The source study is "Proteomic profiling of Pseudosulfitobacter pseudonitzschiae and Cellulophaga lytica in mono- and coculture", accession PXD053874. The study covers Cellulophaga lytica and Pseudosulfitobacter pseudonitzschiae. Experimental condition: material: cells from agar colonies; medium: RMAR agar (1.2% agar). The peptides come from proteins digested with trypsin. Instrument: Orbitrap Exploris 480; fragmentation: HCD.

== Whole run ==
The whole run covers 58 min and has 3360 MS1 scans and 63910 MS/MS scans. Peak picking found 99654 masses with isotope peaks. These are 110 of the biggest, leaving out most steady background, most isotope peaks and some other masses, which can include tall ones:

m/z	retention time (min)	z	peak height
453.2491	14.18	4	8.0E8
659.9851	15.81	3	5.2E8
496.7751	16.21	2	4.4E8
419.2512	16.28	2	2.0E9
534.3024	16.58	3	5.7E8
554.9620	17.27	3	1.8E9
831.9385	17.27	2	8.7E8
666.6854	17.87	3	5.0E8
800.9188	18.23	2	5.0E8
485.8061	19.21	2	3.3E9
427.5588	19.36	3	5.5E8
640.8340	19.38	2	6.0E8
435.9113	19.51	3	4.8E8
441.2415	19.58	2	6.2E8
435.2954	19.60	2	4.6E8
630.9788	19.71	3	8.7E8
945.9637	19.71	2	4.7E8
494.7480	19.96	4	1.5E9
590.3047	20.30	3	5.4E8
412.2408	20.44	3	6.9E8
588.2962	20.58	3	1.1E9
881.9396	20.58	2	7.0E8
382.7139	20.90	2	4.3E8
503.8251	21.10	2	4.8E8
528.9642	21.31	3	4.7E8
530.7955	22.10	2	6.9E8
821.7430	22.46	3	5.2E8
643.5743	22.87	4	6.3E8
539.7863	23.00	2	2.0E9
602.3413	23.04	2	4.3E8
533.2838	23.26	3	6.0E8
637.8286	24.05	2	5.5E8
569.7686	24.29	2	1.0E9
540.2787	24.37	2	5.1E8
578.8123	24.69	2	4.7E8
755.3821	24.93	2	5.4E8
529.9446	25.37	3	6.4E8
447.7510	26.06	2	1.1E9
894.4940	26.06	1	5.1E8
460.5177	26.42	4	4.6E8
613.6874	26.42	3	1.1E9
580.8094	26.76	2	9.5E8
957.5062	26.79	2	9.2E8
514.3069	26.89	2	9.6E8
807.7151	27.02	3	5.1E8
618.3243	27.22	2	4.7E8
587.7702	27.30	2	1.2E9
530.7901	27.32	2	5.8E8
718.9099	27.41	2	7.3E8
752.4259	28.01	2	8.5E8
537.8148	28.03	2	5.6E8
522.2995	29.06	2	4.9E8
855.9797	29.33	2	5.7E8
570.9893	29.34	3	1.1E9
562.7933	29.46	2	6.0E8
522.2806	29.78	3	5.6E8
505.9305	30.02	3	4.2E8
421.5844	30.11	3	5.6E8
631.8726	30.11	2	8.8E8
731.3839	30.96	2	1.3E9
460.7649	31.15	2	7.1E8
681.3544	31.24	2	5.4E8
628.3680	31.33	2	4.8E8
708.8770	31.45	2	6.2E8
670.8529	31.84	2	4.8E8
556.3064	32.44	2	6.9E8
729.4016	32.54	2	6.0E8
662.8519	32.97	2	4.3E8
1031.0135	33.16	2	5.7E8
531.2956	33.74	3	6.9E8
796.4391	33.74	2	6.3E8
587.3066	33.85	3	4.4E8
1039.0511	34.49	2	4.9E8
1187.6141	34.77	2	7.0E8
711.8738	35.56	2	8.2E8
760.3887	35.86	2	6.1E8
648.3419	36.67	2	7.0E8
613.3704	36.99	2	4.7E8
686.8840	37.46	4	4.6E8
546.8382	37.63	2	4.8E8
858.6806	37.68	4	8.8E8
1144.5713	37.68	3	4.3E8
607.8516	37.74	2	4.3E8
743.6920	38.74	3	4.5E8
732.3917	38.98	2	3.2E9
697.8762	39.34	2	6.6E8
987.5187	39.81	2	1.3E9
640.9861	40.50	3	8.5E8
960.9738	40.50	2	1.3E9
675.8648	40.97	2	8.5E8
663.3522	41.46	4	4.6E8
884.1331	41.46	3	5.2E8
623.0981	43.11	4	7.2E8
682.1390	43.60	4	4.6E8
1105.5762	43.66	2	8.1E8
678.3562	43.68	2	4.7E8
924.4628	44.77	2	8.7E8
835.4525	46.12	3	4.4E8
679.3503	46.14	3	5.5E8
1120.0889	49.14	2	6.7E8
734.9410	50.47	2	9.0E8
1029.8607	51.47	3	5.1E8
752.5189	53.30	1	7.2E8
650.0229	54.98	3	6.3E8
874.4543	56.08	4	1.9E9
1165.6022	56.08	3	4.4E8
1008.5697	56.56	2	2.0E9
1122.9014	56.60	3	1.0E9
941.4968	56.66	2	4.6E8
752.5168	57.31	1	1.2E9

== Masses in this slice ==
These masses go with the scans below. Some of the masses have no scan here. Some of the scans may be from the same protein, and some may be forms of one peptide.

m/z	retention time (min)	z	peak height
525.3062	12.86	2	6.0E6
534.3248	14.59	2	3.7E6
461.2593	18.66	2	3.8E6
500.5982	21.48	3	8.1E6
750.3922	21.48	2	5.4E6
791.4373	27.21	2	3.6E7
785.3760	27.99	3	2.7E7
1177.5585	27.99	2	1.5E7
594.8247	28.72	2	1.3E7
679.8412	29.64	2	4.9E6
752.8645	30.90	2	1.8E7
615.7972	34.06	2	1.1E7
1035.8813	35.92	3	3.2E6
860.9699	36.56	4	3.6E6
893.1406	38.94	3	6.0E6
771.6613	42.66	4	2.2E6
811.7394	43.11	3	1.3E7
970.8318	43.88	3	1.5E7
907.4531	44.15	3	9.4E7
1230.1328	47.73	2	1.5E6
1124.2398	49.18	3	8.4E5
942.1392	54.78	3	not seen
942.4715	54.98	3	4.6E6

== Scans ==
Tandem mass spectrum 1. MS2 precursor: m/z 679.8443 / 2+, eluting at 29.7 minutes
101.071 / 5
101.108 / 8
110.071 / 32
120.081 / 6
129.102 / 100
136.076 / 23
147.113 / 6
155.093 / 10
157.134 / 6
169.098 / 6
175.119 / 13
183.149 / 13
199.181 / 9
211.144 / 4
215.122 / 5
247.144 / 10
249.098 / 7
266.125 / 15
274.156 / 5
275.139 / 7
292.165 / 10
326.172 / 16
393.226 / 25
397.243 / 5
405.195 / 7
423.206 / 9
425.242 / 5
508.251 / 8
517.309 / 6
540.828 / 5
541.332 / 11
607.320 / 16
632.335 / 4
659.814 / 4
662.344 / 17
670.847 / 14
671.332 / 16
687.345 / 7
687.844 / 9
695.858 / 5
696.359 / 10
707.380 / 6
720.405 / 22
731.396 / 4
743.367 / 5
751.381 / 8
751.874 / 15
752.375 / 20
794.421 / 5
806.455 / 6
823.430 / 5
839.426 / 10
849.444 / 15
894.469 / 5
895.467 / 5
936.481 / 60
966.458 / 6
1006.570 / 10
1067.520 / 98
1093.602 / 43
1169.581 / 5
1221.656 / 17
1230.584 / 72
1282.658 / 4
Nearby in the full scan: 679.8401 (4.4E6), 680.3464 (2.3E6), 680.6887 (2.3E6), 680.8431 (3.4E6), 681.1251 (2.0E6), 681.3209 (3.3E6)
What each peak is: 175.12 = y1 +R; 393.23 = y3 +FA; 508.25 = y4 +D; 607.32 = y5 +V; 720.41 = y6 +L; 849.44 = y7 +E; 936.48 = y8 +S; 1067.52 = y9 +M; 1230.58 = y10 +Y; 292.17 = b2 +KY; 423.21 = b3 +M; 966.46 = b8; 274.16 = b2-H2O; 275.14 = b2-NH3; 405.20 = b3-H2O; 101.11 = a1; 671.33 = precursor-NH3 2+; 120.08 = imm. F; 136.08 = imm. Y
Proposed peptide: KYMSELVDFAR, very strong
Probable co-eluting peptide: HQSSLVNIFGTR, 2+, precursor 679.86. Ions: 266.13 = b2; 707.38 = y6; 806.46 = y7; 1006.57 = y9; 1093.60 = y10; 1221.66 = y11

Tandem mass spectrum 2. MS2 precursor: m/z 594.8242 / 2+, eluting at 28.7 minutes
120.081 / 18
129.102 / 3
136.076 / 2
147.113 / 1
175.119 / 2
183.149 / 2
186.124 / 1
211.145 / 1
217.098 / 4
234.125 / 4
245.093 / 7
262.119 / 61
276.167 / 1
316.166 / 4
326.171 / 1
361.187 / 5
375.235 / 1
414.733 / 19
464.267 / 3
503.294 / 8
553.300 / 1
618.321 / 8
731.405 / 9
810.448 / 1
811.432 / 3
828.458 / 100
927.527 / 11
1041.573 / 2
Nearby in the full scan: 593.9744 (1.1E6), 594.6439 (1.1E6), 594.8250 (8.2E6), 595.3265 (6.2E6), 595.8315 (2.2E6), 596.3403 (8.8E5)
What each peak is: 175.12 = y1 +R; 276.17 = y2 +T; 375.24 = y3 +V; 503.29 = y4 +Q; 618.32 = y5 +D; 731.41 = y6 +L; 828.46 = y7 +P; 414.73 = y7 2+; 927.53 = y8 +V; 464.27 = y8 2+; 1041.57 = y9 +N; 262.12 = b2 +FN; 361.19 = b3 +V; 810.45 = y7-H2O; 811.43 = y7-NH3; 245.09 = b2-NH3; 234.13 = a2; 183.15 = internal PL-CO; 211.15 = internal PL; 326.17 = internal PLD; 553.30 = internal PLDQV; 120.08 = imm. F
Proposed peptide: FNVPLDQVTR, very strong

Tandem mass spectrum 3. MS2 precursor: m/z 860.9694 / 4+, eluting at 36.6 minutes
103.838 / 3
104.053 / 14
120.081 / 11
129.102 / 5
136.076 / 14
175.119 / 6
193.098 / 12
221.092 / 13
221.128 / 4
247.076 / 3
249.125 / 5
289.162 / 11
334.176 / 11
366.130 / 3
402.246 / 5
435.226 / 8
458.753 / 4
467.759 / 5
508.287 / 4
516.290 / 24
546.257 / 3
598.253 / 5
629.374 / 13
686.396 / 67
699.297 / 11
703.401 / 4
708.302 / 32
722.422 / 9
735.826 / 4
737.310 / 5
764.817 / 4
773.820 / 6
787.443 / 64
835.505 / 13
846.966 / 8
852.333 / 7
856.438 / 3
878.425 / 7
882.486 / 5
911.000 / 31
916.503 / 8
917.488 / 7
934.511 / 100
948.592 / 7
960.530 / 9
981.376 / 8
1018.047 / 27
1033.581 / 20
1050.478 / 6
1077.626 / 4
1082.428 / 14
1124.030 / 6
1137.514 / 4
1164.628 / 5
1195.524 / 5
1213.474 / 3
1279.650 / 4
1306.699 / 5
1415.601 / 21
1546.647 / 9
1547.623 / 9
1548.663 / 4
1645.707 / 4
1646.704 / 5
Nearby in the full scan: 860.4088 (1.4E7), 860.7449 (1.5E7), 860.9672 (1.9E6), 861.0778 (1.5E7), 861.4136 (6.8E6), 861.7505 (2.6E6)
What each peak is: 846.97 = y16 2+; 882.49 = y17 2+ +A; 911.00 = y18 2+ +G; 960.53 = y19 2+ +V; 1018.05 = y20 2+ +D; 722.42 = b7; 835.51 = b8 +I; 948.59 = b9 +L; 1077.63 = b10 +E; 1306.70 = b12 +DN; 129.10 = y1-H2O; 516.29 = y10-H2O 2+; 104.05 = imm. M
Proposed peptide: IPQIGNVILEDNVDVGAGTTIDRATMGSTIIKK selected as M+1, strong

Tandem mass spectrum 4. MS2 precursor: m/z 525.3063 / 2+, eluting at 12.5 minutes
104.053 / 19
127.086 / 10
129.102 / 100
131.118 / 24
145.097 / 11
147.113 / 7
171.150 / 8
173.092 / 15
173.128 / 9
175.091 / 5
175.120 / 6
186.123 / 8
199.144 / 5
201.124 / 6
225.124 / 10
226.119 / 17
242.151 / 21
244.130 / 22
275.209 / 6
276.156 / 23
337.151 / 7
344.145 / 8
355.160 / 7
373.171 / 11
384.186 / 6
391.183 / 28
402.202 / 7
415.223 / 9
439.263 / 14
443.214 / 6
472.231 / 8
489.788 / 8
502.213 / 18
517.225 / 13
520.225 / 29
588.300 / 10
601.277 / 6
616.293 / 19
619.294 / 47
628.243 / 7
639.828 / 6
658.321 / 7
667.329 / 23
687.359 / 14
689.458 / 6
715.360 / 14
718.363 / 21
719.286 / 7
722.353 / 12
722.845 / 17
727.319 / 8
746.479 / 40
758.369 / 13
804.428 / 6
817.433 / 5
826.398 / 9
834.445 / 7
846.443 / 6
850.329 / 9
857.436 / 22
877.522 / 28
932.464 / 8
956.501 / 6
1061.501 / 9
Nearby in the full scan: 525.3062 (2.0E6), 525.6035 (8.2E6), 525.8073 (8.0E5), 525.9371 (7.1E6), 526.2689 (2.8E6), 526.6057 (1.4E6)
What each peak is: 147.11 = y1 +K; 275.21 = y2 +K; 689.46 = y6; 746.48 = y7 +G; 877.52 = y8 +M; 439.26 = y8 2+; 489.79 = y9 2+ +T; 173.09 = b2 +AT; 129.10 = y1-H2O; 145.10 = a2; 104.05 = imm. M
Proposed peptide: ATMGSTIIKK, very strong

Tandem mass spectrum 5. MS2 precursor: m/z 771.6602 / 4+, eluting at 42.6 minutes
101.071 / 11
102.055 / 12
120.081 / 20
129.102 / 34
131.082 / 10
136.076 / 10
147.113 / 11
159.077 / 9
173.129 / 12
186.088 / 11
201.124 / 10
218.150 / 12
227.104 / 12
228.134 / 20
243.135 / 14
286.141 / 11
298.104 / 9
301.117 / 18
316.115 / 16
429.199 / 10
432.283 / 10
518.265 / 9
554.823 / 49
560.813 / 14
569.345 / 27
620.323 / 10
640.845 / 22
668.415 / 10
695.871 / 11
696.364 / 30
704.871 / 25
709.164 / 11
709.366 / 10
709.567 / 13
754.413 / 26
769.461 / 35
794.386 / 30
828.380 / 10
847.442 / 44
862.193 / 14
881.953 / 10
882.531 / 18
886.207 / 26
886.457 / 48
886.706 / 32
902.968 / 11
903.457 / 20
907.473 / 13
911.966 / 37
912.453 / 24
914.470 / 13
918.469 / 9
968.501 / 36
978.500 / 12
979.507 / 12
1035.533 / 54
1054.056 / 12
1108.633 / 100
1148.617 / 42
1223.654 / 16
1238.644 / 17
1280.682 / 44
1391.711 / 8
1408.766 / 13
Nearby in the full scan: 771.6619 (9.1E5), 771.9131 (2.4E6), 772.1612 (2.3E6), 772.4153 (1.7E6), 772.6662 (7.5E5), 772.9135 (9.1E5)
What each peak is: 147.11 = y1 +K; 218.15 = y2 +A; 432.28 = y4 +TL; 569.35 = y5 +H; 668.42 = y6 +V; 769.46 = y7 +T; 882.53 = y8 +I; 1108.63 = y10 +PE; 554.82 = y10 2+; 1223.65 = y11 +D; 1280.68 = y12 +G; 640.85 = y12 2+; 1408.77 = y13 +Q; 704.87 = y13 2+; 754.41 = y14 2+ +V; 847.44 = y16 2+ +GE; 911.97 = y17 2+ +E; 968.50 = y18 2+ +L; 794.39 = b7; 907.47 = b8 +I; 978.50 = b9 +A; 1035.53 = b10 +G; 518.27 = b10 2+; 1148.62 = b11 +I; 695.87 = b13 2+ +LE; 918.47 = b26 3+; 129.10 = y1-H2O; 201.12 = y2-NH3; 1391.71 = y13-NH3; 696.36 = y13-NH3 2+; 902.97 = y17-H2O 2+; 903.46 = y17-NH3 2+; 979.51 = b19-H2O 2+; 131.08 = internal AS-CO; 159.08 = internal AS; 186.09 = internal QG; 227.10 = internal PE; 228.13 = internal VQ; 243.14 = internal LE; 286.14 = internal GEV; 298.10 = internal EGE-H2O; 301.12 = internal QGD; 316.12 = internal EGE; 429.20 = internal LEGE; 101.07 = imm. Q; 102.06 = imm. E; 120.08 = imm. F
Proposed peptide: MKFTASQIAGILEGEVQGDPEITVHTLAK, very strong

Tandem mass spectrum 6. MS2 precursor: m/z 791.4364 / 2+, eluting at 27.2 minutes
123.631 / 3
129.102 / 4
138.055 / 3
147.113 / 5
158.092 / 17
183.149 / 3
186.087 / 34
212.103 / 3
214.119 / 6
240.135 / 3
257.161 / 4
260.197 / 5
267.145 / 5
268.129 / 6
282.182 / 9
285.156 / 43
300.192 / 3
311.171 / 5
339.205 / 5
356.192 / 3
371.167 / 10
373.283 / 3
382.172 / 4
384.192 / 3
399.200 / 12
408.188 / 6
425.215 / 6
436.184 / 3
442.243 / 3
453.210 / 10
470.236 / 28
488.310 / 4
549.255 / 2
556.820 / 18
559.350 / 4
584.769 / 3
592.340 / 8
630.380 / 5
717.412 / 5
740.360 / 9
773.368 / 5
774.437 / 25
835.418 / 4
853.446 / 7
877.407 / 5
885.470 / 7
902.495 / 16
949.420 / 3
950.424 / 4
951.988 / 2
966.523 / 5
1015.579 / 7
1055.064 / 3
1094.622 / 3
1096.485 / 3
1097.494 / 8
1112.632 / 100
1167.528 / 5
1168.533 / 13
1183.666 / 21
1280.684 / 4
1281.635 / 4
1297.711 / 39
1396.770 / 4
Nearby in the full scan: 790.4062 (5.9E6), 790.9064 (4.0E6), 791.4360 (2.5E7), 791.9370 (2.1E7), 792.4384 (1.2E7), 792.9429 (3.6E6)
What each peak is: 147.11 = y1 +K; 260.20 = y2 +I; 373.28 = y3 +I; 488.31 = y4 +D; 559.35 = y5 +A; 630.38 = y6 +A; 717.41 = y7 +S; 774.44 = y8 +G; 902.50 = y9 +Q; 1015.58 = y10 +I; 1112.63 = y11 +P; 556.82 = y11 2+; 1183.67 = y12 +A; 592.34 = y12 2+; 1297.71 = y13 +N; 1396.77 = y14 +V; 186.09 = b2 +NA; 285.16 = b3 +V; 399.20 = b4 +N; 470.24 = b5 +A; 129.10 = y1-H2O; 885.47 = y9-NH3; 1094.62 = y11-H2O; 1280.68 = y13-NH3; 267.15 = b3-H2O; 268.13 = b3-NH3; 382.17 = b4-NH3; 453.21 = b5-NH3; 158.09 = a2; 257.16 = a3; 442.24 = a5; 214.12 = internal VN; 282.18 = internal API; 339.21 = internal PIQ; 356.19 = internal AVNA
Proposed peptide: NAVNAPIQGSAADIIK, very strong

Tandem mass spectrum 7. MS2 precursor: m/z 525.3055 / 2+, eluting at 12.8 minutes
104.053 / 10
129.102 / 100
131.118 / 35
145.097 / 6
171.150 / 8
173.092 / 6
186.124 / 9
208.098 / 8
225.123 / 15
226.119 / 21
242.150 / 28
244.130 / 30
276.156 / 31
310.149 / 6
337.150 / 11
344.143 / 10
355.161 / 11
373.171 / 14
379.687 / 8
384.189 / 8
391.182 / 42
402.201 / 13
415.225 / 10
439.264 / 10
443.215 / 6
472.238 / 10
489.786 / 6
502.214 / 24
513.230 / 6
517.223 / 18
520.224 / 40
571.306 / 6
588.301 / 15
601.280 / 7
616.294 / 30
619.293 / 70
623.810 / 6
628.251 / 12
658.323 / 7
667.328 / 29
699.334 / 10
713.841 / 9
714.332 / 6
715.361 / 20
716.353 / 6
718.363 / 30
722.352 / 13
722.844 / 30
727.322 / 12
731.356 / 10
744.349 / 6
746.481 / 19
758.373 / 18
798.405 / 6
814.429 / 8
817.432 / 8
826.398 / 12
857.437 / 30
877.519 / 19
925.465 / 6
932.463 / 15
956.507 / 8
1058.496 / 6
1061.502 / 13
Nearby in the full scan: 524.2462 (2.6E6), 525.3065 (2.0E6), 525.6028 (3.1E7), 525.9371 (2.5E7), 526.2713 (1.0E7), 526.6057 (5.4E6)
The same precursor as scan 4 and at about the same time. Shared peaks include that scan's b2, y7, y8, y8 2+ and y9 2+.
What each peak is: 746.48 = y7; 877.52 = y8 +M; 439.26 = y8 2+; 489.79 = y9 2+ +T; 173.09 = b2 +AT; 129.10 = y1-H2O; 145.10 = a2; 104.05 = imm. M
Proposed peptide: ATMGSTIIKK, strong

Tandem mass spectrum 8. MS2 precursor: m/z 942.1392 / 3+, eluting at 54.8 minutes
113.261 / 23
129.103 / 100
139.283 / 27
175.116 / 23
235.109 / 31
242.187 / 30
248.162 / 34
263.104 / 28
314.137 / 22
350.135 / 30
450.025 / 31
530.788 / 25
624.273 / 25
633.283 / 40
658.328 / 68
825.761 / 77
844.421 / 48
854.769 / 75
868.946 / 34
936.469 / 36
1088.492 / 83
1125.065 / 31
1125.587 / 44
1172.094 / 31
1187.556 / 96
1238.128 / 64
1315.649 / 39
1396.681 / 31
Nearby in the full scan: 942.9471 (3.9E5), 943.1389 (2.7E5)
What each peak is: 248.16 = y2 +TK; 844.42 = y7; 1088.49 = y9 +ED; 1187.56 = y10 +V; 1315.65 = y11 +K; 658.33 = y11 2+; 1238.13 = y21 2+; 825.76 = y21 3+; 854.77 = y22 3+ +S; 263.10 = b2 +DF; 350.14 = b3 +S; 1396.68 = b12; 868.95 = b15 2+ +IKV; 1172.09 = b20 2+; 129.10 = y1-H2O; 633.28 = b11-H2O 2+; 235.11 = a2; 936.47 = precursor-NH3 3+; 242.19 = internal IK; 314.14 = internal SPE
Proposed peptide: DFSPEKEFTTTLIKVEDAYQSFTK, strong

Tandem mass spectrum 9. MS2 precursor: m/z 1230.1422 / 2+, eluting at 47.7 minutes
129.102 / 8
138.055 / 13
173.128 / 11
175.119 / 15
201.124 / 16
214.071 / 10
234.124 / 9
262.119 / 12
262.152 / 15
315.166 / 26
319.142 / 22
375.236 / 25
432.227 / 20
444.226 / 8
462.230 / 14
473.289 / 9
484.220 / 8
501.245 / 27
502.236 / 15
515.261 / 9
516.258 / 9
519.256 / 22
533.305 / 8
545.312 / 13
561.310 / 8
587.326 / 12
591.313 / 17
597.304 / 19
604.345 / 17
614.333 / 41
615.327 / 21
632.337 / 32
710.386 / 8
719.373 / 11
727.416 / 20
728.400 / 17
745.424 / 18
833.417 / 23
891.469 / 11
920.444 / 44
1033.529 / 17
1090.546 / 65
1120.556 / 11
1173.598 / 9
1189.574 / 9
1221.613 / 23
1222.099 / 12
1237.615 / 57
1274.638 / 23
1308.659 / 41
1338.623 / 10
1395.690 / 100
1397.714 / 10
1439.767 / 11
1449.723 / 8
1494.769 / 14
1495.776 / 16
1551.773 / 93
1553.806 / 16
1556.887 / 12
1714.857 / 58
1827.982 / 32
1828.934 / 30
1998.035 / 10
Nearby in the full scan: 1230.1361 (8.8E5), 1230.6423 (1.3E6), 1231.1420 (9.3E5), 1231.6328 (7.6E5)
What each peak is: 175.12 = y1 +R; 262.15 = y2 +S; 375.24 = y3 +L; 591.31 = y5 +TD; 719.37 = y6 +Q; 833.42 = y7 +N; 920.44 = y8 +S; 1033.53 = y9 +L; 1090.55 = y10 +G; 1237.62 = y11 +F; 1308.66 = y12 +A; 1395.69 = y13 +S; 1494.77 = y14 +V; 1551.77 = y15 +G; 1714.86 = y16 +Y; 1998.04 = y19 +GII; 201.12 = b2 +TV; 315.17 = b3 +N; 462.23 = b4 +F; 519.26 = b5 +G; 632.34 = b6 +I; 745.42 = b7 +I; 444.23 = b4-H2O; 501.25 = b5-H2O; 502.24 = b5-NH3; 614.33 = b6-H2O; 727.42 = b7-H2O; 728.40 = b7-NH3; 891.47 = b8-NH3; 173.13 = a2; 604.35 = a6; 1221.61 = precursor-NH3 2+; 234.12 = internal NF-CO; 262.12 = internal NF; 319.14 = internal NFG; 432.23 = internal NFGI; 1495.78 = y14 isotope
Proposed peptide: TVNFGIIYGVSAFGLSNQTDLSR, strong

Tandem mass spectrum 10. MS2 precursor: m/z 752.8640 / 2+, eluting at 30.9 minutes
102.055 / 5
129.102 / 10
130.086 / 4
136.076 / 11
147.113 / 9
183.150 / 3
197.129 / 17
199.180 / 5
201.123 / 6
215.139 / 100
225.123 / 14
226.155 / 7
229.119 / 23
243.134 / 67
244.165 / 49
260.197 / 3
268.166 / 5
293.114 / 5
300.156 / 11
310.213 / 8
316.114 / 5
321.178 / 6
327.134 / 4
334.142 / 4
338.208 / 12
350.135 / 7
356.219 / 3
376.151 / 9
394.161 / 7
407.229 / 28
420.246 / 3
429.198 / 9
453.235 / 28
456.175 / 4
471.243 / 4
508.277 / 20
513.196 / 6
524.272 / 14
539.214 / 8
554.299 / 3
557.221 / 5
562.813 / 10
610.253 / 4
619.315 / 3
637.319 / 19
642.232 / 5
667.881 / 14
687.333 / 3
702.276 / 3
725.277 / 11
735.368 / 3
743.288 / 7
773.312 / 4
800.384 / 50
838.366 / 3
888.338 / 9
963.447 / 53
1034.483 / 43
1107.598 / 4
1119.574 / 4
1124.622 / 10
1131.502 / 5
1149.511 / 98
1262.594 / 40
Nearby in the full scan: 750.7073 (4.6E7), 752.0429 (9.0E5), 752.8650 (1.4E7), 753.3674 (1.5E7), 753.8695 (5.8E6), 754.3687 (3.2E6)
What each peak is: 147.11 = y1 +K; 244.17 = y2 +P; 407.23 = y3 +Y; 508.28 = y4 +T; 637.32 = y5 +E; 800.38 = y6 +Y; 963.45 = y7 +Y; 1034.48 = y8 +A; 1149.51 = y9 +D; 1262.59 = y10 +I; 243.13 = b2 +EL; 356.22 = b3 +I; 471.24 = b4 +D; 129.10 = y1-H2O; 130.09 = y1-NH3; 226.16 = y2-H2O; 619.32 = y5-H2O; 1131.50 = y9-H2O; 225.12 = b2-H2O; 338.21 = b3-H2O; 453.24 = b4-H2O; 524.27 = b5-H2O; 687.33 = b6-H2O; 102.06 = a1; 215.14 = a2; 201.12 = internal ID-CO; 229.12 = internal ID; 293.11 = internal YE; 300.16 = internal IDA; 327.13 = internal YY; 350.14 = internal DAY; 376.15 = internal YET-H2O; 394.16 = internal YET; 456.18 = internal YYE; 513.20 = internal DAYY; 557.22 = internal YYET; 136.08 = imm. Y
Proposed peptide: ELIDAYYETYPK, very strong

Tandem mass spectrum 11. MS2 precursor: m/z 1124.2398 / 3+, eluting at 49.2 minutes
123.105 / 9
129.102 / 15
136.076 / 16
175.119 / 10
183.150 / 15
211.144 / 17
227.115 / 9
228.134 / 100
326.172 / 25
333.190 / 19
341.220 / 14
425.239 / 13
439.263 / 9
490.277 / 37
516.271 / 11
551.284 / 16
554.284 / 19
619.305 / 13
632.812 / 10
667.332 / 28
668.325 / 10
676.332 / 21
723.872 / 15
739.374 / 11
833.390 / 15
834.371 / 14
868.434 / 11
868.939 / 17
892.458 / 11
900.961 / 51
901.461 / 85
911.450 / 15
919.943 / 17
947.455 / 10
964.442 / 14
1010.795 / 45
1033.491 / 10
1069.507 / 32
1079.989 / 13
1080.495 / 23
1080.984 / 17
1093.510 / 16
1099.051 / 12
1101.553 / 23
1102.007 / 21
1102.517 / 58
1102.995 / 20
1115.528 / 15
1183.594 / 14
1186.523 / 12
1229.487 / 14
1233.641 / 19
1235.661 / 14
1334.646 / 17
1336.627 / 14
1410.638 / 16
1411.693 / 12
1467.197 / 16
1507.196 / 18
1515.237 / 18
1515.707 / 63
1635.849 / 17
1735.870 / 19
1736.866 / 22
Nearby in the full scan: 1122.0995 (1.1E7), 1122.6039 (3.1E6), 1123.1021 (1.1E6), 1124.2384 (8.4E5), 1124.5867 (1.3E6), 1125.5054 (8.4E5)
What each peak is: 227.12 = y2 +AH; 439.26 = y4 +LV; 739.37 = y6 +NW; 911.45 = y8 +GD; 1069.51 = y10 +GT; 1735.87 = y16; 868.43 = y16 2+; 1101.55 = b10; 551.28 = b10 2+; 632.81 = b11 2+ +Y; 676.33 = b12 2+ +S; 1334.65 = b12-NH3; 667.33 = b12-H2O 2+; 723.87 = b13-H2O 2+; 136.08 = imm. Y; 868.94 = y16 2+ isotope; 1736.87 = y16 isotope
Proposed peptide: ALIKTEMENAYSLAVPLDVEIGTGDNWLVAH selected as M+1, moderate

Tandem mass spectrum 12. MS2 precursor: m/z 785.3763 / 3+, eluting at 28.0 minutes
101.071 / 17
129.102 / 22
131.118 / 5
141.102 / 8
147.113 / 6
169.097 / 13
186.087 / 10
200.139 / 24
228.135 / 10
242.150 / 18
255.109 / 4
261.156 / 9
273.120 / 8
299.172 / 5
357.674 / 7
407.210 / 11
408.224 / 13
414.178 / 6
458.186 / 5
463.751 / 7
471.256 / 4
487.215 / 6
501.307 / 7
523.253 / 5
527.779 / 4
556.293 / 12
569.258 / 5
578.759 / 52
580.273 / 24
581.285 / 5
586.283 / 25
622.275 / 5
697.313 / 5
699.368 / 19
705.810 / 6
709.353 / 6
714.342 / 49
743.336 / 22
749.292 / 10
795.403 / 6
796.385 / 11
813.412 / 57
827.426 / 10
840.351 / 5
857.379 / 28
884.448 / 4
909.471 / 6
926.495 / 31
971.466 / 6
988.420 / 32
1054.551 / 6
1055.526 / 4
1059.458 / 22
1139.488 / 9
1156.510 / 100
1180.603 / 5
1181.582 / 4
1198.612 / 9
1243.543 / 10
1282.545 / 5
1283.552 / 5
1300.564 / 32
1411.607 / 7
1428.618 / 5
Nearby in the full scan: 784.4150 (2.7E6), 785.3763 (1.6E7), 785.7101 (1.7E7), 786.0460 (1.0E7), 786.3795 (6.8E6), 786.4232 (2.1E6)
What each peak is: 147.11 = y1 +K; 261.16 = y2 +N; 408.22 = y3 +F; 523.25 = y4 +D; 580.27 = y5 +G; 743.34 = y6 +Y; 857.38 = y7 +N; 988.42 = y8 +M; 1059.46 = y9 +A; 1156.51 = y10 +P; 578.76 = y10 2+; 1243.54 = y11 +S; 622.28 = y11 2+; 1300.56 = y12 +G; 1428.62 = y13 +Q; 228.14 = b2 +NI; 471.26 = b4 +KD; 714.34 = b6 +NE; 357.67 = b6 2+; 813.41 = b7 +V; 407.21 = b7 2+; 926.50 = b8 +L; 463.75 = b8 2+; 1054.55 = b9 +Q; 527.78 = b9 2+; 556.29 = b10 2+ +G; 1198.61 = b11 +S; 129.10 = y1-H2O; 840.35 = y7-NH3; 1139.49 = y10-NH3; 1282.55 = y12-H2O; 1411.61 = y13-NH3; 705.81 = y13-H2O 2+; 697.31 = b6-NH3; 795.40 = b7-H2O; 796.39 = b7-NH3; 909.47 = b8-NH3; 1180.60 = b11-H2O; 1181.58 = b11-NH3; 200.14 = a2; 141.10 = internal PA-CO; 169.10 = internal PA; 186.09 = internal QG; 242.15 = internal LQ; 255.11 = internal QGS-H2O; 273.12 = internal QGS; 299.17 = internal LQG; 414.18 = internal PAMN; 458.19 = internal DNEV; 487.22 = internal KDNE; 101.07 = imm. Q; 1283.55 = y12-H2O isotope
Proposed peptide: NIKDNEVLQGSPAMNYGDFNK, very strong

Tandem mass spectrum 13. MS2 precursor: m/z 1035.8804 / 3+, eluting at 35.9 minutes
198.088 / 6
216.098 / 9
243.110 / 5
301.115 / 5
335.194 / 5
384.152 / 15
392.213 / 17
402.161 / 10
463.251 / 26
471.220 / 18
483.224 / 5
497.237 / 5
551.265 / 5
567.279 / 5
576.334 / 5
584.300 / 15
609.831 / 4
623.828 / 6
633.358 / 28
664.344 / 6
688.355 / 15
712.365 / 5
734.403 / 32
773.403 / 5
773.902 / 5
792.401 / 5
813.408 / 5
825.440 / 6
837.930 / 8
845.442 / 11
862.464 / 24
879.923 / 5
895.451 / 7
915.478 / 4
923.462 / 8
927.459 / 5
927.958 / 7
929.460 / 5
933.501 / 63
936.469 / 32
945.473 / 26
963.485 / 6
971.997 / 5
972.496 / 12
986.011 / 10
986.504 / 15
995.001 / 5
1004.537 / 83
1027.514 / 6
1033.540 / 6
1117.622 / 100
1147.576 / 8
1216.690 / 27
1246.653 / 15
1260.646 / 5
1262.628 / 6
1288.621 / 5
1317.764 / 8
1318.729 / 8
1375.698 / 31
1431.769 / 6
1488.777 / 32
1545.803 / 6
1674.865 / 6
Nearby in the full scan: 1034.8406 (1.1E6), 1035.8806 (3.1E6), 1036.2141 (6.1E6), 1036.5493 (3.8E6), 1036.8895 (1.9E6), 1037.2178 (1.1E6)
What each peak is: 335.19 = y3 +STK; 392.21 = y4 +G; 463.25 = y5 +A; 576.33 = y6 +I; 633.36 = y7 +G; 734.40 = y8 +T; 862.46 = y9 +Q; 933.50 = y10 +A; 1004.54 = y11 +A; 1117.62 = y12 +I; 1216.69 = y13 +V; 1431.77 = y15 +NT; 471.22 = b4; 584.30 = b5 +I; 712.37 = b6 +Q; 825.44 = b7 +I; 1033.54 = b9 +AH; 1147.58 = b10 +N; 1246.65 = b11 +V; 623.83 = b11 2+; 1375.70 = b12 +E; 688.36 = b12 2+; 1488.78 = b13 +I; 1545.80 = b14 +G; 773.40 = b14 2+; 1674.87 = b15 +E; 837.93 = b15 2+; 945.47 = b17 2+ +NT; 995.00 = b18 2+ +V; 845.44 = y9-NH3; 915.48 = y10-H2O; 567.28 = b5-NH3; 936.47 = b17-H2O 2+; 986.01 = b18-H2O 2+; 986.50 = b18-NH3 2+; 198.09 = internal NT-H2O; 216.10 = internal NT; 243.11 = internal NQ; 301.12 = internal GEN; 402.16 = internal GENT; 773.90 = b14 2+ isotope
Proposed peptide: LDNQIQIAHNVEIGENTVIAAQTGIAGSTK, very strong

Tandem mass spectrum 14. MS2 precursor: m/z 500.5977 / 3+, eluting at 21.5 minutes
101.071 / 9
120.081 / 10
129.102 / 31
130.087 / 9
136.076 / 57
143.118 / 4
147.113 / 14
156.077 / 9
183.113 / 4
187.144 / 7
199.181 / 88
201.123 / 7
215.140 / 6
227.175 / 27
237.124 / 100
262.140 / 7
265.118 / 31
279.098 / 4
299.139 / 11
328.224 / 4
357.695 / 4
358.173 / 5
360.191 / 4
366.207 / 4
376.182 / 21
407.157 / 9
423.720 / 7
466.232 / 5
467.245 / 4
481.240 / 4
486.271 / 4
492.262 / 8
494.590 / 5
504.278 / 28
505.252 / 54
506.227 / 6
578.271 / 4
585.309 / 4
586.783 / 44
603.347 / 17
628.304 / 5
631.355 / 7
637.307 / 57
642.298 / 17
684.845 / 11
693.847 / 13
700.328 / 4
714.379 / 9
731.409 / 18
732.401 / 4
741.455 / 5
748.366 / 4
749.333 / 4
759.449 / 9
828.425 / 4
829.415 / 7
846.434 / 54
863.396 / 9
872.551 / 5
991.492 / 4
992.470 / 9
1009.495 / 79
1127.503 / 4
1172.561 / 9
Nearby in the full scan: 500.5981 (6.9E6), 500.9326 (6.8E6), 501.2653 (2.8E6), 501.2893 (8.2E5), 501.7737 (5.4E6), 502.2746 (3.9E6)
What each peak is: 147.11 = y1 +K; 262.14 = y2 +D; 376.18 = y3 +N; 504.28 = y4 +K; 603.35 = y5 +V; 731.41 = y6 +Q; 366.21 = y6 2+; 846.43 = y7 +D; 423.72 = y7 2+; 1009.50 = y8 +Y; 505.25 = y8 2+; 1172.56 = y9 +Y; 586.78 = y9 2+; 637.31 = y10 2+ +T; 693.85 = y11 2+ +L; 227.18 = b2 +LL; 328.22 = b3 +T; 129.10 = y1-H2O; 130.09 = y1-NH3; 358.17 = y3-H2O; 486.27 = y4-H2O; 714.38 = y6-NH3; 357.70 = y6-NH3 2+; 828.43 = y7-H2O; 991.49 = y8-H2O; 992.47 = y8-NH3; 578.27 = y9-NH3 2+; 628.30 = y10-H2O 2+; 684.85 = y11-H2O 2+; 199.18 = a2; 494.59 = precursor-H2O 3+; 187.14 = internal LT-CO; 215.14 = internal LT; 237.12 = internal TY-CO; 265.12 = internal TY; 279.10 = internal YD; 407.16 = internal YDQ; 506.23 = internal YDQV; 101.07 = imm. Q; 136.08 = imm. Y
Proposed peptide: LLTYYDQVKNDK, very strong

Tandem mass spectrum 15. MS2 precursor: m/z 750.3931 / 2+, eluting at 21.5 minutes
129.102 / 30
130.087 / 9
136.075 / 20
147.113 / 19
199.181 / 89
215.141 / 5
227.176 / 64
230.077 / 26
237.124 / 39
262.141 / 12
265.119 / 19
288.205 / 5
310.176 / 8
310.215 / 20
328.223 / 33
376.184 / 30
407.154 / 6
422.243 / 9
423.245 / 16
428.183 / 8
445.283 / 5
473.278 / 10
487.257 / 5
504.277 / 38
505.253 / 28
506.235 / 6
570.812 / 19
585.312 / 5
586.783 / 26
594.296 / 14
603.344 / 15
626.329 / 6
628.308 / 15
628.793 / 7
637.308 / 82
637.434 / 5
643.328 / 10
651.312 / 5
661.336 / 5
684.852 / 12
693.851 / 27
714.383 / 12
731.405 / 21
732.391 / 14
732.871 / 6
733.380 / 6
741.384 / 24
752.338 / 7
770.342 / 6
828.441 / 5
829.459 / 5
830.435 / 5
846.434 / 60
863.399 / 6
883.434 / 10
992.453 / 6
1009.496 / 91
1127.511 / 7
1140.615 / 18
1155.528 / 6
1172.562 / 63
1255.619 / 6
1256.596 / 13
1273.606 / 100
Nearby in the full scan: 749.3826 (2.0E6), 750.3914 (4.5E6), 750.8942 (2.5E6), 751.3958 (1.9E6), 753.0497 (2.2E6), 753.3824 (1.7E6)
Same neutral mass as scan 14, at another charge and at about the same time. The peaks in common include scan 14's y6, y7, y8, y8 2+, y9, y9 2+, y10 2+ and y11 2+.
What each peak is: 147.11 = y1 +K; 262.14 = y2 +D; 376.18 = y3 +N; 504.28 = y4 +K; 603.34 = y5 +V; 731.41 = y6 +Q; 846.43 = y7 +D; 1009.50 = y8 +Y; 505.25 = y8 2+; 1172.56 = y9 +Y; 586.78 = y9 2+; 1273.61 = y10 +T; 637.31 = y10 2+; 693.85 = y11 2+ +L; 227.18 = b2 +LL; 328.22 = b3 +T; 129.10 = y1-H2O; 130.09 = y1-NH3; 487.26 = y4-NH3; 714.38 = y6-NH3; 1155.53 = y9-NH3; 628.31 = y10-H2O 2+; 628.79 = y10-NH3 2+; 310.22 = b3-H2O; 473.28 = b4-H2O; 199.18 = a2; 741.38 = precursor-H2O 2+; 215.14 = internal LT; 230.08 = internal ND; 237.12 = internal TY-CO; 265.12 = internal TY; 407.15 = internal YDQ; 428.18 = internal TYY; 136.08 = imm. Y
Proposed peptide: LLTYYDQVKNDK, very strong

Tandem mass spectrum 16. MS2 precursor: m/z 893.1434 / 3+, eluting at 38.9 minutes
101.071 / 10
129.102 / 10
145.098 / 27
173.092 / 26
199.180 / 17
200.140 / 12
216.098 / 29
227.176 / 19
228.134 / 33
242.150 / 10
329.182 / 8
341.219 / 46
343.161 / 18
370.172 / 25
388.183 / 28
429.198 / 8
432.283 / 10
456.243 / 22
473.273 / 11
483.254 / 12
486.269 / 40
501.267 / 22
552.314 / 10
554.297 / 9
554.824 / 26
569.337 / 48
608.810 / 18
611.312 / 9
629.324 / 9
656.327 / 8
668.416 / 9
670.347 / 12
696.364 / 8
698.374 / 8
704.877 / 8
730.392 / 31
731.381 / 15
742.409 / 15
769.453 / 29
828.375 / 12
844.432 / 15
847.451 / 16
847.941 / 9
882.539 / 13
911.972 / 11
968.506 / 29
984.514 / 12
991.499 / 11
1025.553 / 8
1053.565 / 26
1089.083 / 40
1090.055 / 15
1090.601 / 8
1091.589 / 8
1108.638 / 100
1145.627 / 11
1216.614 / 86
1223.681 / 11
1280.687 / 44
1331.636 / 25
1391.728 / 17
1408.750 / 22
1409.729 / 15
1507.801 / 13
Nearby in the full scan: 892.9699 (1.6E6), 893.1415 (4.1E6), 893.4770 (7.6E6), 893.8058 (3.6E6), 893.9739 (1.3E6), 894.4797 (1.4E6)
Compared with scan 5, this peptide measures about 406.20 Da lighter. Recurring here: scan 5's y10 2+, y11, y12, y13, y13 2+, y16 2+, y17 2+ and y18 2+. Shifted by that mass: scan 5's b7 to 388.18 (b4 here), b8 to 501.27 (b5 here), b10 to 629.32 (b7 here), b11 to 742.41 (b8 here).
What each peak is: 432.28 = y4; 569.34 = y5 +H; 668.42 = y6 +V; 769.45 = y7 +T; 882.54 = y8 +I; 1108.64 = y10 +PE; 554.82 = y10 2+; 1223.68 = y11 +D; 1280.69 = y12 +G; 1408.75 = y13 +Q; 704.88 = y13 2+; 1507.80 = y14 +V; 847.45 = y16 2+ +GE; 911.97 = y17 2+ +E; 968.51 = y18 2+ +L; 1053.57 = y20 2+ +GI; 1089.08 = y21 2+ +A; 1145.63 = y22 2+ +I; 173.09 = b2 +TA; 388.18 = b4 +SQ; 501.27 = b5 +I; 629.32 = b7 +AG; 742.41 = b8 +I; 129.10 = y1-H2O; 200.14 = y2-H2O; 552.31 = y5-NH3; 1091.59 = y10-NH3; 1391.73 = y13-NH3; 696.36 = y13-NH3 2+; 370.17 = b4-H2O; 483.25 = b5-H2O; 554.30 = b6-H2O; 611.31 = b7-H2O; 145.10 = a2; 473.27 = a5; 199.18 = internal IL-CO; 216.10 = internal SQ; 227.18 = internal IL; 228.13 = internal VQ; 242.15 = internal QI; 329.18 = internal SQI; 429.20 = internal LEGE; 101.07 = imm. Q
Proposed peptide: TASQIAGILEGEVQGDPEITVHTLAK, very strong

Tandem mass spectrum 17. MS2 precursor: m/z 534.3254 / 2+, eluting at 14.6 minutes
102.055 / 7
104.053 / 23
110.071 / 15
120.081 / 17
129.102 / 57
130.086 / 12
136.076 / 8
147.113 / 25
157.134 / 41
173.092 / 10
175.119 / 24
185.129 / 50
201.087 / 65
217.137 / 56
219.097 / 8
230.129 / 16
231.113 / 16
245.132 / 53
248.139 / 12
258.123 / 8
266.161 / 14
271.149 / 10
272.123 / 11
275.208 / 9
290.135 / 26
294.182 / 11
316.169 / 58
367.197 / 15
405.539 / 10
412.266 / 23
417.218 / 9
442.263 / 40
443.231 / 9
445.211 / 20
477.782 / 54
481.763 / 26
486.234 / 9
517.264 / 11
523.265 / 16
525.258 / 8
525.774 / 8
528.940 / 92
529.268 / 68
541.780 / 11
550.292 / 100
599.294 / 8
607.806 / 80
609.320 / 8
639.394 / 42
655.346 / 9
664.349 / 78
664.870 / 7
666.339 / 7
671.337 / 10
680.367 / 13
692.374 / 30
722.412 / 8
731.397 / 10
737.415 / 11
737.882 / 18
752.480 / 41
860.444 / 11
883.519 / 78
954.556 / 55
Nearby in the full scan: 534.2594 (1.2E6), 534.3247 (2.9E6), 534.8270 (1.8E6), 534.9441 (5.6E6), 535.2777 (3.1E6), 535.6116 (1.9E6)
What each peak is: 147.11 = y1 +K; 275.21 = y2 +K; 412.27 = y3 +H; 639.39 = y5 +NI; 752.48 = y6 +I; 883.52 = y7 +M; 442.26 = y7 2+; 954.56 = y8 +A; 477.78 = y8 2+; 185.13 = b2 +IA; 316.17 = b3 +M; 129.10 = y1-H2O; 130.09 = y1-NH3; 157.13 = a2; 104.05 = imm. M; 110.07 = imm. H
Proposed peptide: IAMINIHKK, very strong

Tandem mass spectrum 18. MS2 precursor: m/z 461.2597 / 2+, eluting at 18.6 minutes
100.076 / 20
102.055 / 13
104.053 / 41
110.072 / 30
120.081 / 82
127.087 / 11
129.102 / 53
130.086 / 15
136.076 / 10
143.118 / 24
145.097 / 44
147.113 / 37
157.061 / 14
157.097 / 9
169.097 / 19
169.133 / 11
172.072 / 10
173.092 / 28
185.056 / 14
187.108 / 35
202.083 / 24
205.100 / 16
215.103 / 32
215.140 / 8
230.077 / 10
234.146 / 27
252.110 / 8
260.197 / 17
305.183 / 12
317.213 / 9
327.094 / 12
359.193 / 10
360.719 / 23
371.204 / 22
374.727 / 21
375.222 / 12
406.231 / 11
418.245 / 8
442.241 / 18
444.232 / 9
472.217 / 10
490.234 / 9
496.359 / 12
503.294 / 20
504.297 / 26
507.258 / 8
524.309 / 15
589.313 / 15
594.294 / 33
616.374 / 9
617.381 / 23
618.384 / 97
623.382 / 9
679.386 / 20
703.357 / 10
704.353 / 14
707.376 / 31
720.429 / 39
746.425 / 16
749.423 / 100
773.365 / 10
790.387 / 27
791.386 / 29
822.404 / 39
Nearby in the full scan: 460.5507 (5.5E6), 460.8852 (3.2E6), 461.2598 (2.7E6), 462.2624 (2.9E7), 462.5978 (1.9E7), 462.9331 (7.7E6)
Against scan 7, the neutral mass is about 128.09 Da lighter. The peaks in common include that scan's b2. Shifted by that mass: that scan's y7 to 618.38 (y6 here), y8 to 749.42 (y7 here).
What each peak is: 147.11 = y1 +K; 260.20 = y2 +I; 618.38 = y6; 749.42 = y7 +M; 173.09 = b2 +AT; 129.10 = y1-H2O; 130.09 = y1-NH3; 145.10 = a2; 359.19 = internal GSTI; 104.05 = imm. M
Proposed peptide: ATMGSTIIK, moderate; else SNPVTYIK, very weak

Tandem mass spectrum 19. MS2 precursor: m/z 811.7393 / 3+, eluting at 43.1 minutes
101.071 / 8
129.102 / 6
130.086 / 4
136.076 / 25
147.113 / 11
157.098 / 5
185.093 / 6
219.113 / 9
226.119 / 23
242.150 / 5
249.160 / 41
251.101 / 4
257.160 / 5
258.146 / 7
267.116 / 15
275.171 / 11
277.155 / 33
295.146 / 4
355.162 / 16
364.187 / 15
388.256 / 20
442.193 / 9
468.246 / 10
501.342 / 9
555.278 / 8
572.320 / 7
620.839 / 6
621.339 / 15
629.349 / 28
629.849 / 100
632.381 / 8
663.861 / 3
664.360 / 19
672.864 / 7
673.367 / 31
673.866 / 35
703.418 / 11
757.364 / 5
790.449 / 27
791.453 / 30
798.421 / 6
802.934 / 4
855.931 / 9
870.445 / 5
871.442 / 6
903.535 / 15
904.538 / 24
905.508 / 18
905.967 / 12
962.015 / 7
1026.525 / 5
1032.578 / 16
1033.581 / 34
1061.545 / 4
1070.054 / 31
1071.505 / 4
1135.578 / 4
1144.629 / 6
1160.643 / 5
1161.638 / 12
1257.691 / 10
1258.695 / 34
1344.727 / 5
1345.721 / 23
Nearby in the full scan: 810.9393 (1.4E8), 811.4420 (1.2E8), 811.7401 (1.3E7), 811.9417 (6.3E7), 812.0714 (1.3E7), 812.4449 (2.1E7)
What each peak is: 798.42 = y14 2+; 855.93 = y15 2+ +D; 962.02 = y17 2+ +LV; 1026.53 = y18 2+ +E; 1070.05 = y19 2+ +S; 1135.58 = y20 2+ +M; 1061.55 = y19-NH3 2+; 267.12 = a2; 101.07 = imm. Q; 136.08 = imm. Y
Proposed peptide: YMSELVDFARDNGYVQTVLGR, moderate
Probable co-eluting peptide: LYSPQELSAMILQK, 2+, precursor 810.94. Ions: 147.11 = y1; 275.17 = y2; 277.16 = b2; 364.19 = b3; 388.26 = y3; 501.34 = y4; 632.38 = y5; 703.42 = y6; 790.45 = y7; 903.54 = y8; 1032.58 = y9; 1160.64 = y10; 1257.69 = y11; 1344.73 = y12

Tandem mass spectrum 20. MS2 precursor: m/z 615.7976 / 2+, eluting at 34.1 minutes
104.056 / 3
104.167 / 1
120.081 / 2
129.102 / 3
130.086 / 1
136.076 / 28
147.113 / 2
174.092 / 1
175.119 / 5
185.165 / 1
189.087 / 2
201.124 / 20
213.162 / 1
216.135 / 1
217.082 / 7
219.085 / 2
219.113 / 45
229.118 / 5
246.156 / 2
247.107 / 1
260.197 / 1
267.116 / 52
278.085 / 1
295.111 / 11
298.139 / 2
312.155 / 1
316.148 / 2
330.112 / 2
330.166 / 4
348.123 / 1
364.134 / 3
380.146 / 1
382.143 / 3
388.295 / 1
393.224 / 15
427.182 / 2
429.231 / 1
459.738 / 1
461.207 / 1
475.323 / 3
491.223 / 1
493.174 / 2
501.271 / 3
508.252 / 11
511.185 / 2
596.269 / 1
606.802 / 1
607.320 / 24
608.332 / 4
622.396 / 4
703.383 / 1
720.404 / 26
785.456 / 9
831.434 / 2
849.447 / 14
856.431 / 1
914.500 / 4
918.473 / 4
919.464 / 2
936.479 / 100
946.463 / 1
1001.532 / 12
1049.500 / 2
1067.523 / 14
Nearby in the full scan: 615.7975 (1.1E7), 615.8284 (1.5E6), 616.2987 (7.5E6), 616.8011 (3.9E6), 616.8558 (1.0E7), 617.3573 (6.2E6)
Compared with scan 1, this peptide measures about 128.09 Da lighter. Shared peaks include that scan's y1, y3, y4, y5, y6, y7, y8 and y9. Moved by the same mass: scan 1's b3 to 295.11 (b2 here).
What each peak is: 175.12 = y1 +R; 246.16 = y2 +A; 393.22 = y3 +F; 508.25 = y4 +D; 607.32 = y5 +V; 720.40 = y6 +L; 849.45 = y7 +E; 936.48 = y8 +S; 1067.52 = y9 +M; 295.11 = b2 +YM; 382.14 = b3 +S; 511.19 = b4 +E; 491.22 = y4-NH3; 703.38 = y6-NH3; 831.43 = y7-H2O; 918.47 = y8-H2O; 459.74 = y8-H2O 2+; 1049.50 = y9-H2O; 364.13 = b3-H2O; 493.17 = b4-H2O; 267.12 = a2; 185.17 = internal LV-CO; 189.09 = internal SE-CO; 213.16 = internal LV; 217.08 = internal SE; 219.11 = internal FA; 312.16 = internal SEL-H2O; 330.11 = internal MSE-H2O; 330.17 = internal SEL; 348.12 = internal MSE; 461.21 = internal MSEL; 120.08 = imm. F; 136.08 = imm. Y
Proposed peptide: YMSELVDFAR, very strong

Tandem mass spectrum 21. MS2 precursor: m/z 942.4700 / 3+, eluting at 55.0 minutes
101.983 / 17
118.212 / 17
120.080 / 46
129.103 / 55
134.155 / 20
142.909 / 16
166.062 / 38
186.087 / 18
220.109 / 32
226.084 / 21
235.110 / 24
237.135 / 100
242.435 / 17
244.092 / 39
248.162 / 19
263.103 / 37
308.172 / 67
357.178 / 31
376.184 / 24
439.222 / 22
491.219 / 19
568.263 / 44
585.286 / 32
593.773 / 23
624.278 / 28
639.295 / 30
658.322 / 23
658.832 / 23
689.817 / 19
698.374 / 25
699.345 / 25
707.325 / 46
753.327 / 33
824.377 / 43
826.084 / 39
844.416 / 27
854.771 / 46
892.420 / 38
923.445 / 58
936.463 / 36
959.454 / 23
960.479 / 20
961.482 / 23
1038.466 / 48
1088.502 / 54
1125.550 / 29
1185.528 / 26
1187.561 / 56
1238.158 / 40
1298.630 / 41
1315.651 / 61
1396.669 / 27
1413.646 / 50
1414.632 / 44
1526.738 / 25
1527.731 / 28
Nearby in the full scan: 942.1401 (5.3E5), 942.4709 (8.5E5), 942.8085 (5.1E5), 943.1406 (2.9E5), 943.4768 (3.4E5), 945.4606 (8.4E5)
What each peak is: 248.16 = y2 +TK; 844.42 = y7; 959.45 = y8 +D; 1088.50 = y9 +E; 1187.56 = y10 +V; 1315.65 = y11 +K; 658.32 = y11 2+; 1238.16 = y21 2+; 854.77 = y22 3+ +S; 263.10 = b2 +DF; 1396.67 = b12; 129.10 = y1-H2O; 585.29 = y10-H2O 2+; 1298.63 = y11-NH3; 689.82 = b12-H2O 2+; 235.11 = a2; 936.46 = precursor-NH3 3+; 120.08 = imm. F
Proposed peptide: DFSPEKEFTTTLIKVEDAYQSFTK selected as M+1, strong

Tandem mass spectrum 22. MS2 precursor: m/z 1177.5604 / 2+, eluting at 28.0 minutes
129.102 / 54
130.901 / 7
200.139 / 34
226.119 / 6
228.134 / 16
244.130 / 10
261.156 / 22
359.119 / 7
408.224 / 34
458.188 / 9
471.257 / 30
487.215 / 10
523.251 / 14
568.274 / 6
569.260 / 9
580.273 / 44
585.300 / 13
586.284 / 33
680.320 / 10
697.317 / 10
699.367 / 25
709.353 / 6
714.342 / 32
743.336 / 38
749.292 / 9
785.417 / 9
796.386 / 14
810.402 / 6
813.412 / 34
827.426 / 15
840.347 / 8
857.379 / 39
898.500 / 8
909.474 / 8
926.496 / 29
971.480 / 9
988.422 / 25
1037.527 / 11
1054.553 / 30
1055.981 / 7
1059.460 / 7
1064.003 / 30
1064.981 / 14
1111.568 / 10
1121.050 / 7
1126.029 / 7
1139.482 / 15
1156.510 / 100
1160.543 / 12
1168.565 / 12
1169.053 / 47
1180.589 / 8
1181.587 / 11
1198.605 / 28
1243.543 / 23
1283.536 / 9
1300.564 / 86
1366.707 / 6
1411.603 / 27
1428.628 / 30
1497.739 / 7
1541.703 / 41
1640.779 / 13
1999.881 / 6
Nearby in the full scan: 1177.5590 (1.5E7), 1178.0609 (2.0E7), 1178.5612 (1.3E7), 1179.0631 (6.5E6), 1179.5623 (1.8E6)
The same neutral mass as scan 12, at another charge and at about the same time. Recurring here: that scan's y6, y7, y8, y9, y10, y11, y12 and y13.
What each peak is: 261.16 = y2 +NK; 408.22 = y3 +F; 523.25 = y4 +D; 580.27 = y5 +G; 743.34 = y6 +Y; 857.38 = y7 +N; 988.42 = y8 +M; 1059.46 = y9 +A; 1156.51 = y10 +P; 1243.54 = y11 +S; 1300.56 = y12 +G; 1428.63 = y13 +Q; 1541.70 = y14 +L; 1640.78 = y15 +V; 1064.00 = y19 2+; 228.13 = b2 +NI; 471.26 = b4 +KD; 585.30 = b5 +N; 714.34 = b6 +E; 813.41 = b7 +V; 926.50 = b8 +L; 1054.55 = b9 +Q; 1111.57 = b10 +G; 1198.61 = b11 +S; 1366.71 = b13 +PA; 1497.74 = b14 +M; 129.10 = y1-H2O; 244.13 = y2-NH3; 840.35 = y7-NH3; 1139.48 = y10-NH3; 1283.54 = y12-NH3; 1411.60 = y13-NH3; 568.27 = b5-NH3; 697.32 = b6-NH3; 796.39 = b7-NH3; 909.47 = b8-NH3; 1037.53 = b9-NH3; 1180.59 = b11-H2O; 1181.59 = b11-NH3; 200.14 = a2; 785.42 = a7; 898.50 = a8; 1169.05 = precursor-NH3 2+; 359.12 = internal DNE; 458.19 = internal DNEV; 487.22 = internal KDNE
Proposed peptide: NIKDNEVLQGSPAMNYGDFNK, very strong

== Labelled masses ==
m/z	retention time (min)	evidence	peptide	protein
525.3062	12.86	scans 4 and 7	ATMGSTIIKK	lpxD
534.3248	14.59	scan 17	IAMINIHKK	polA
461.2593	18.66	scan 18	ATMGSTIIK (uncertain)	lpxD, if the peptide is right
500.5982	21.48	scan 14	LLTYYDQVKNDK	lpxD
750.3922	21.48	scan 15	LLTYYDQVKNDK	lpxD
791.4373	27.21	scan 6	NAVNAPIQGSAADIIK	polA
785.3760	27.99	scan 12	NIKDNEVLQGSPAMNYGDFNK	lpxD
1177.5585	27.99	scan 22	NIKDNEVLQGSPAMNYGDFNK	lpxD
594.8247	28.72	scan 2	FNVPLDQVTR	polA
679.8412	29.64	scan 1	KYMSELVDFAR	polA
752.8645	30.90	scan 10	ELIDAYYETYPK	polA
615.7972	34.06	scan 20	YMSELVDFAR	polA
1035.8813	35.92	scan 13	LDNQIQIAHNVEIGENTVIAAQTGIAGSTK	lpxD
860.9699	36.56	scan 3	IPQIGNVILEDNVDVGAGTTIDRATMGSTIIKK selected as M+1	lpxD
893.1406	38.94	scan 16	TASQIAGILEGEVQGDPEITVHTLAK	lpxD
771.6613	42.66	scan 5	MKFTASQIAGILEGEVQGDPEITVHTLAK	lpxD
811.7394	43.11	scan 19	YMSELVDFARDNGYVQTVLGR (uncertain)	polA, if the peptide is right
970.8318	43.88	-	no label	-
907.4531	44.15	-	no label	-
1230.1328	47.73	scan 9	TVNFGIIYGVSAFGLSNQTDLSR	polA
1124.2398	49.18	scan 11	ALIKTEMENAYSLAVPLDVEIGTGDNWLVAH selected as M+1 (uncertain)	polA, if the peptide is right
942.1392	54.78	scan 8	DFSPEKEFTTTLIKVEDAYQSFTK	lpxD
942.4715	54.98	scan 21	DFSPEKEFTTTLIKVEDAYQSFTK selected as M+1	lpxD

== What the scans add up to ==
- Scans 1, 2, 6, 9, 10, 17 and 20: 7 peptides of DNA polymerase I (polA, F0RC33). These scans cover residues 760-769, 777-799, 804-815, 818-828 and 860-884 of its 946 residues. Scans 11 and 19 may belong here too.
- Scans 3, 4, 5, 7, 8, 12, 13, 14, 15, 16, 21 and 22: 8 peptides of UDP-3-O-acylglucosamine N-acyltransferase (lpxD, F0RCQ4). These scans cover residues 1-29, 63-98, 197-229, 233-262 and 296-316 of its 341 residues. Scan 18 may belong here too.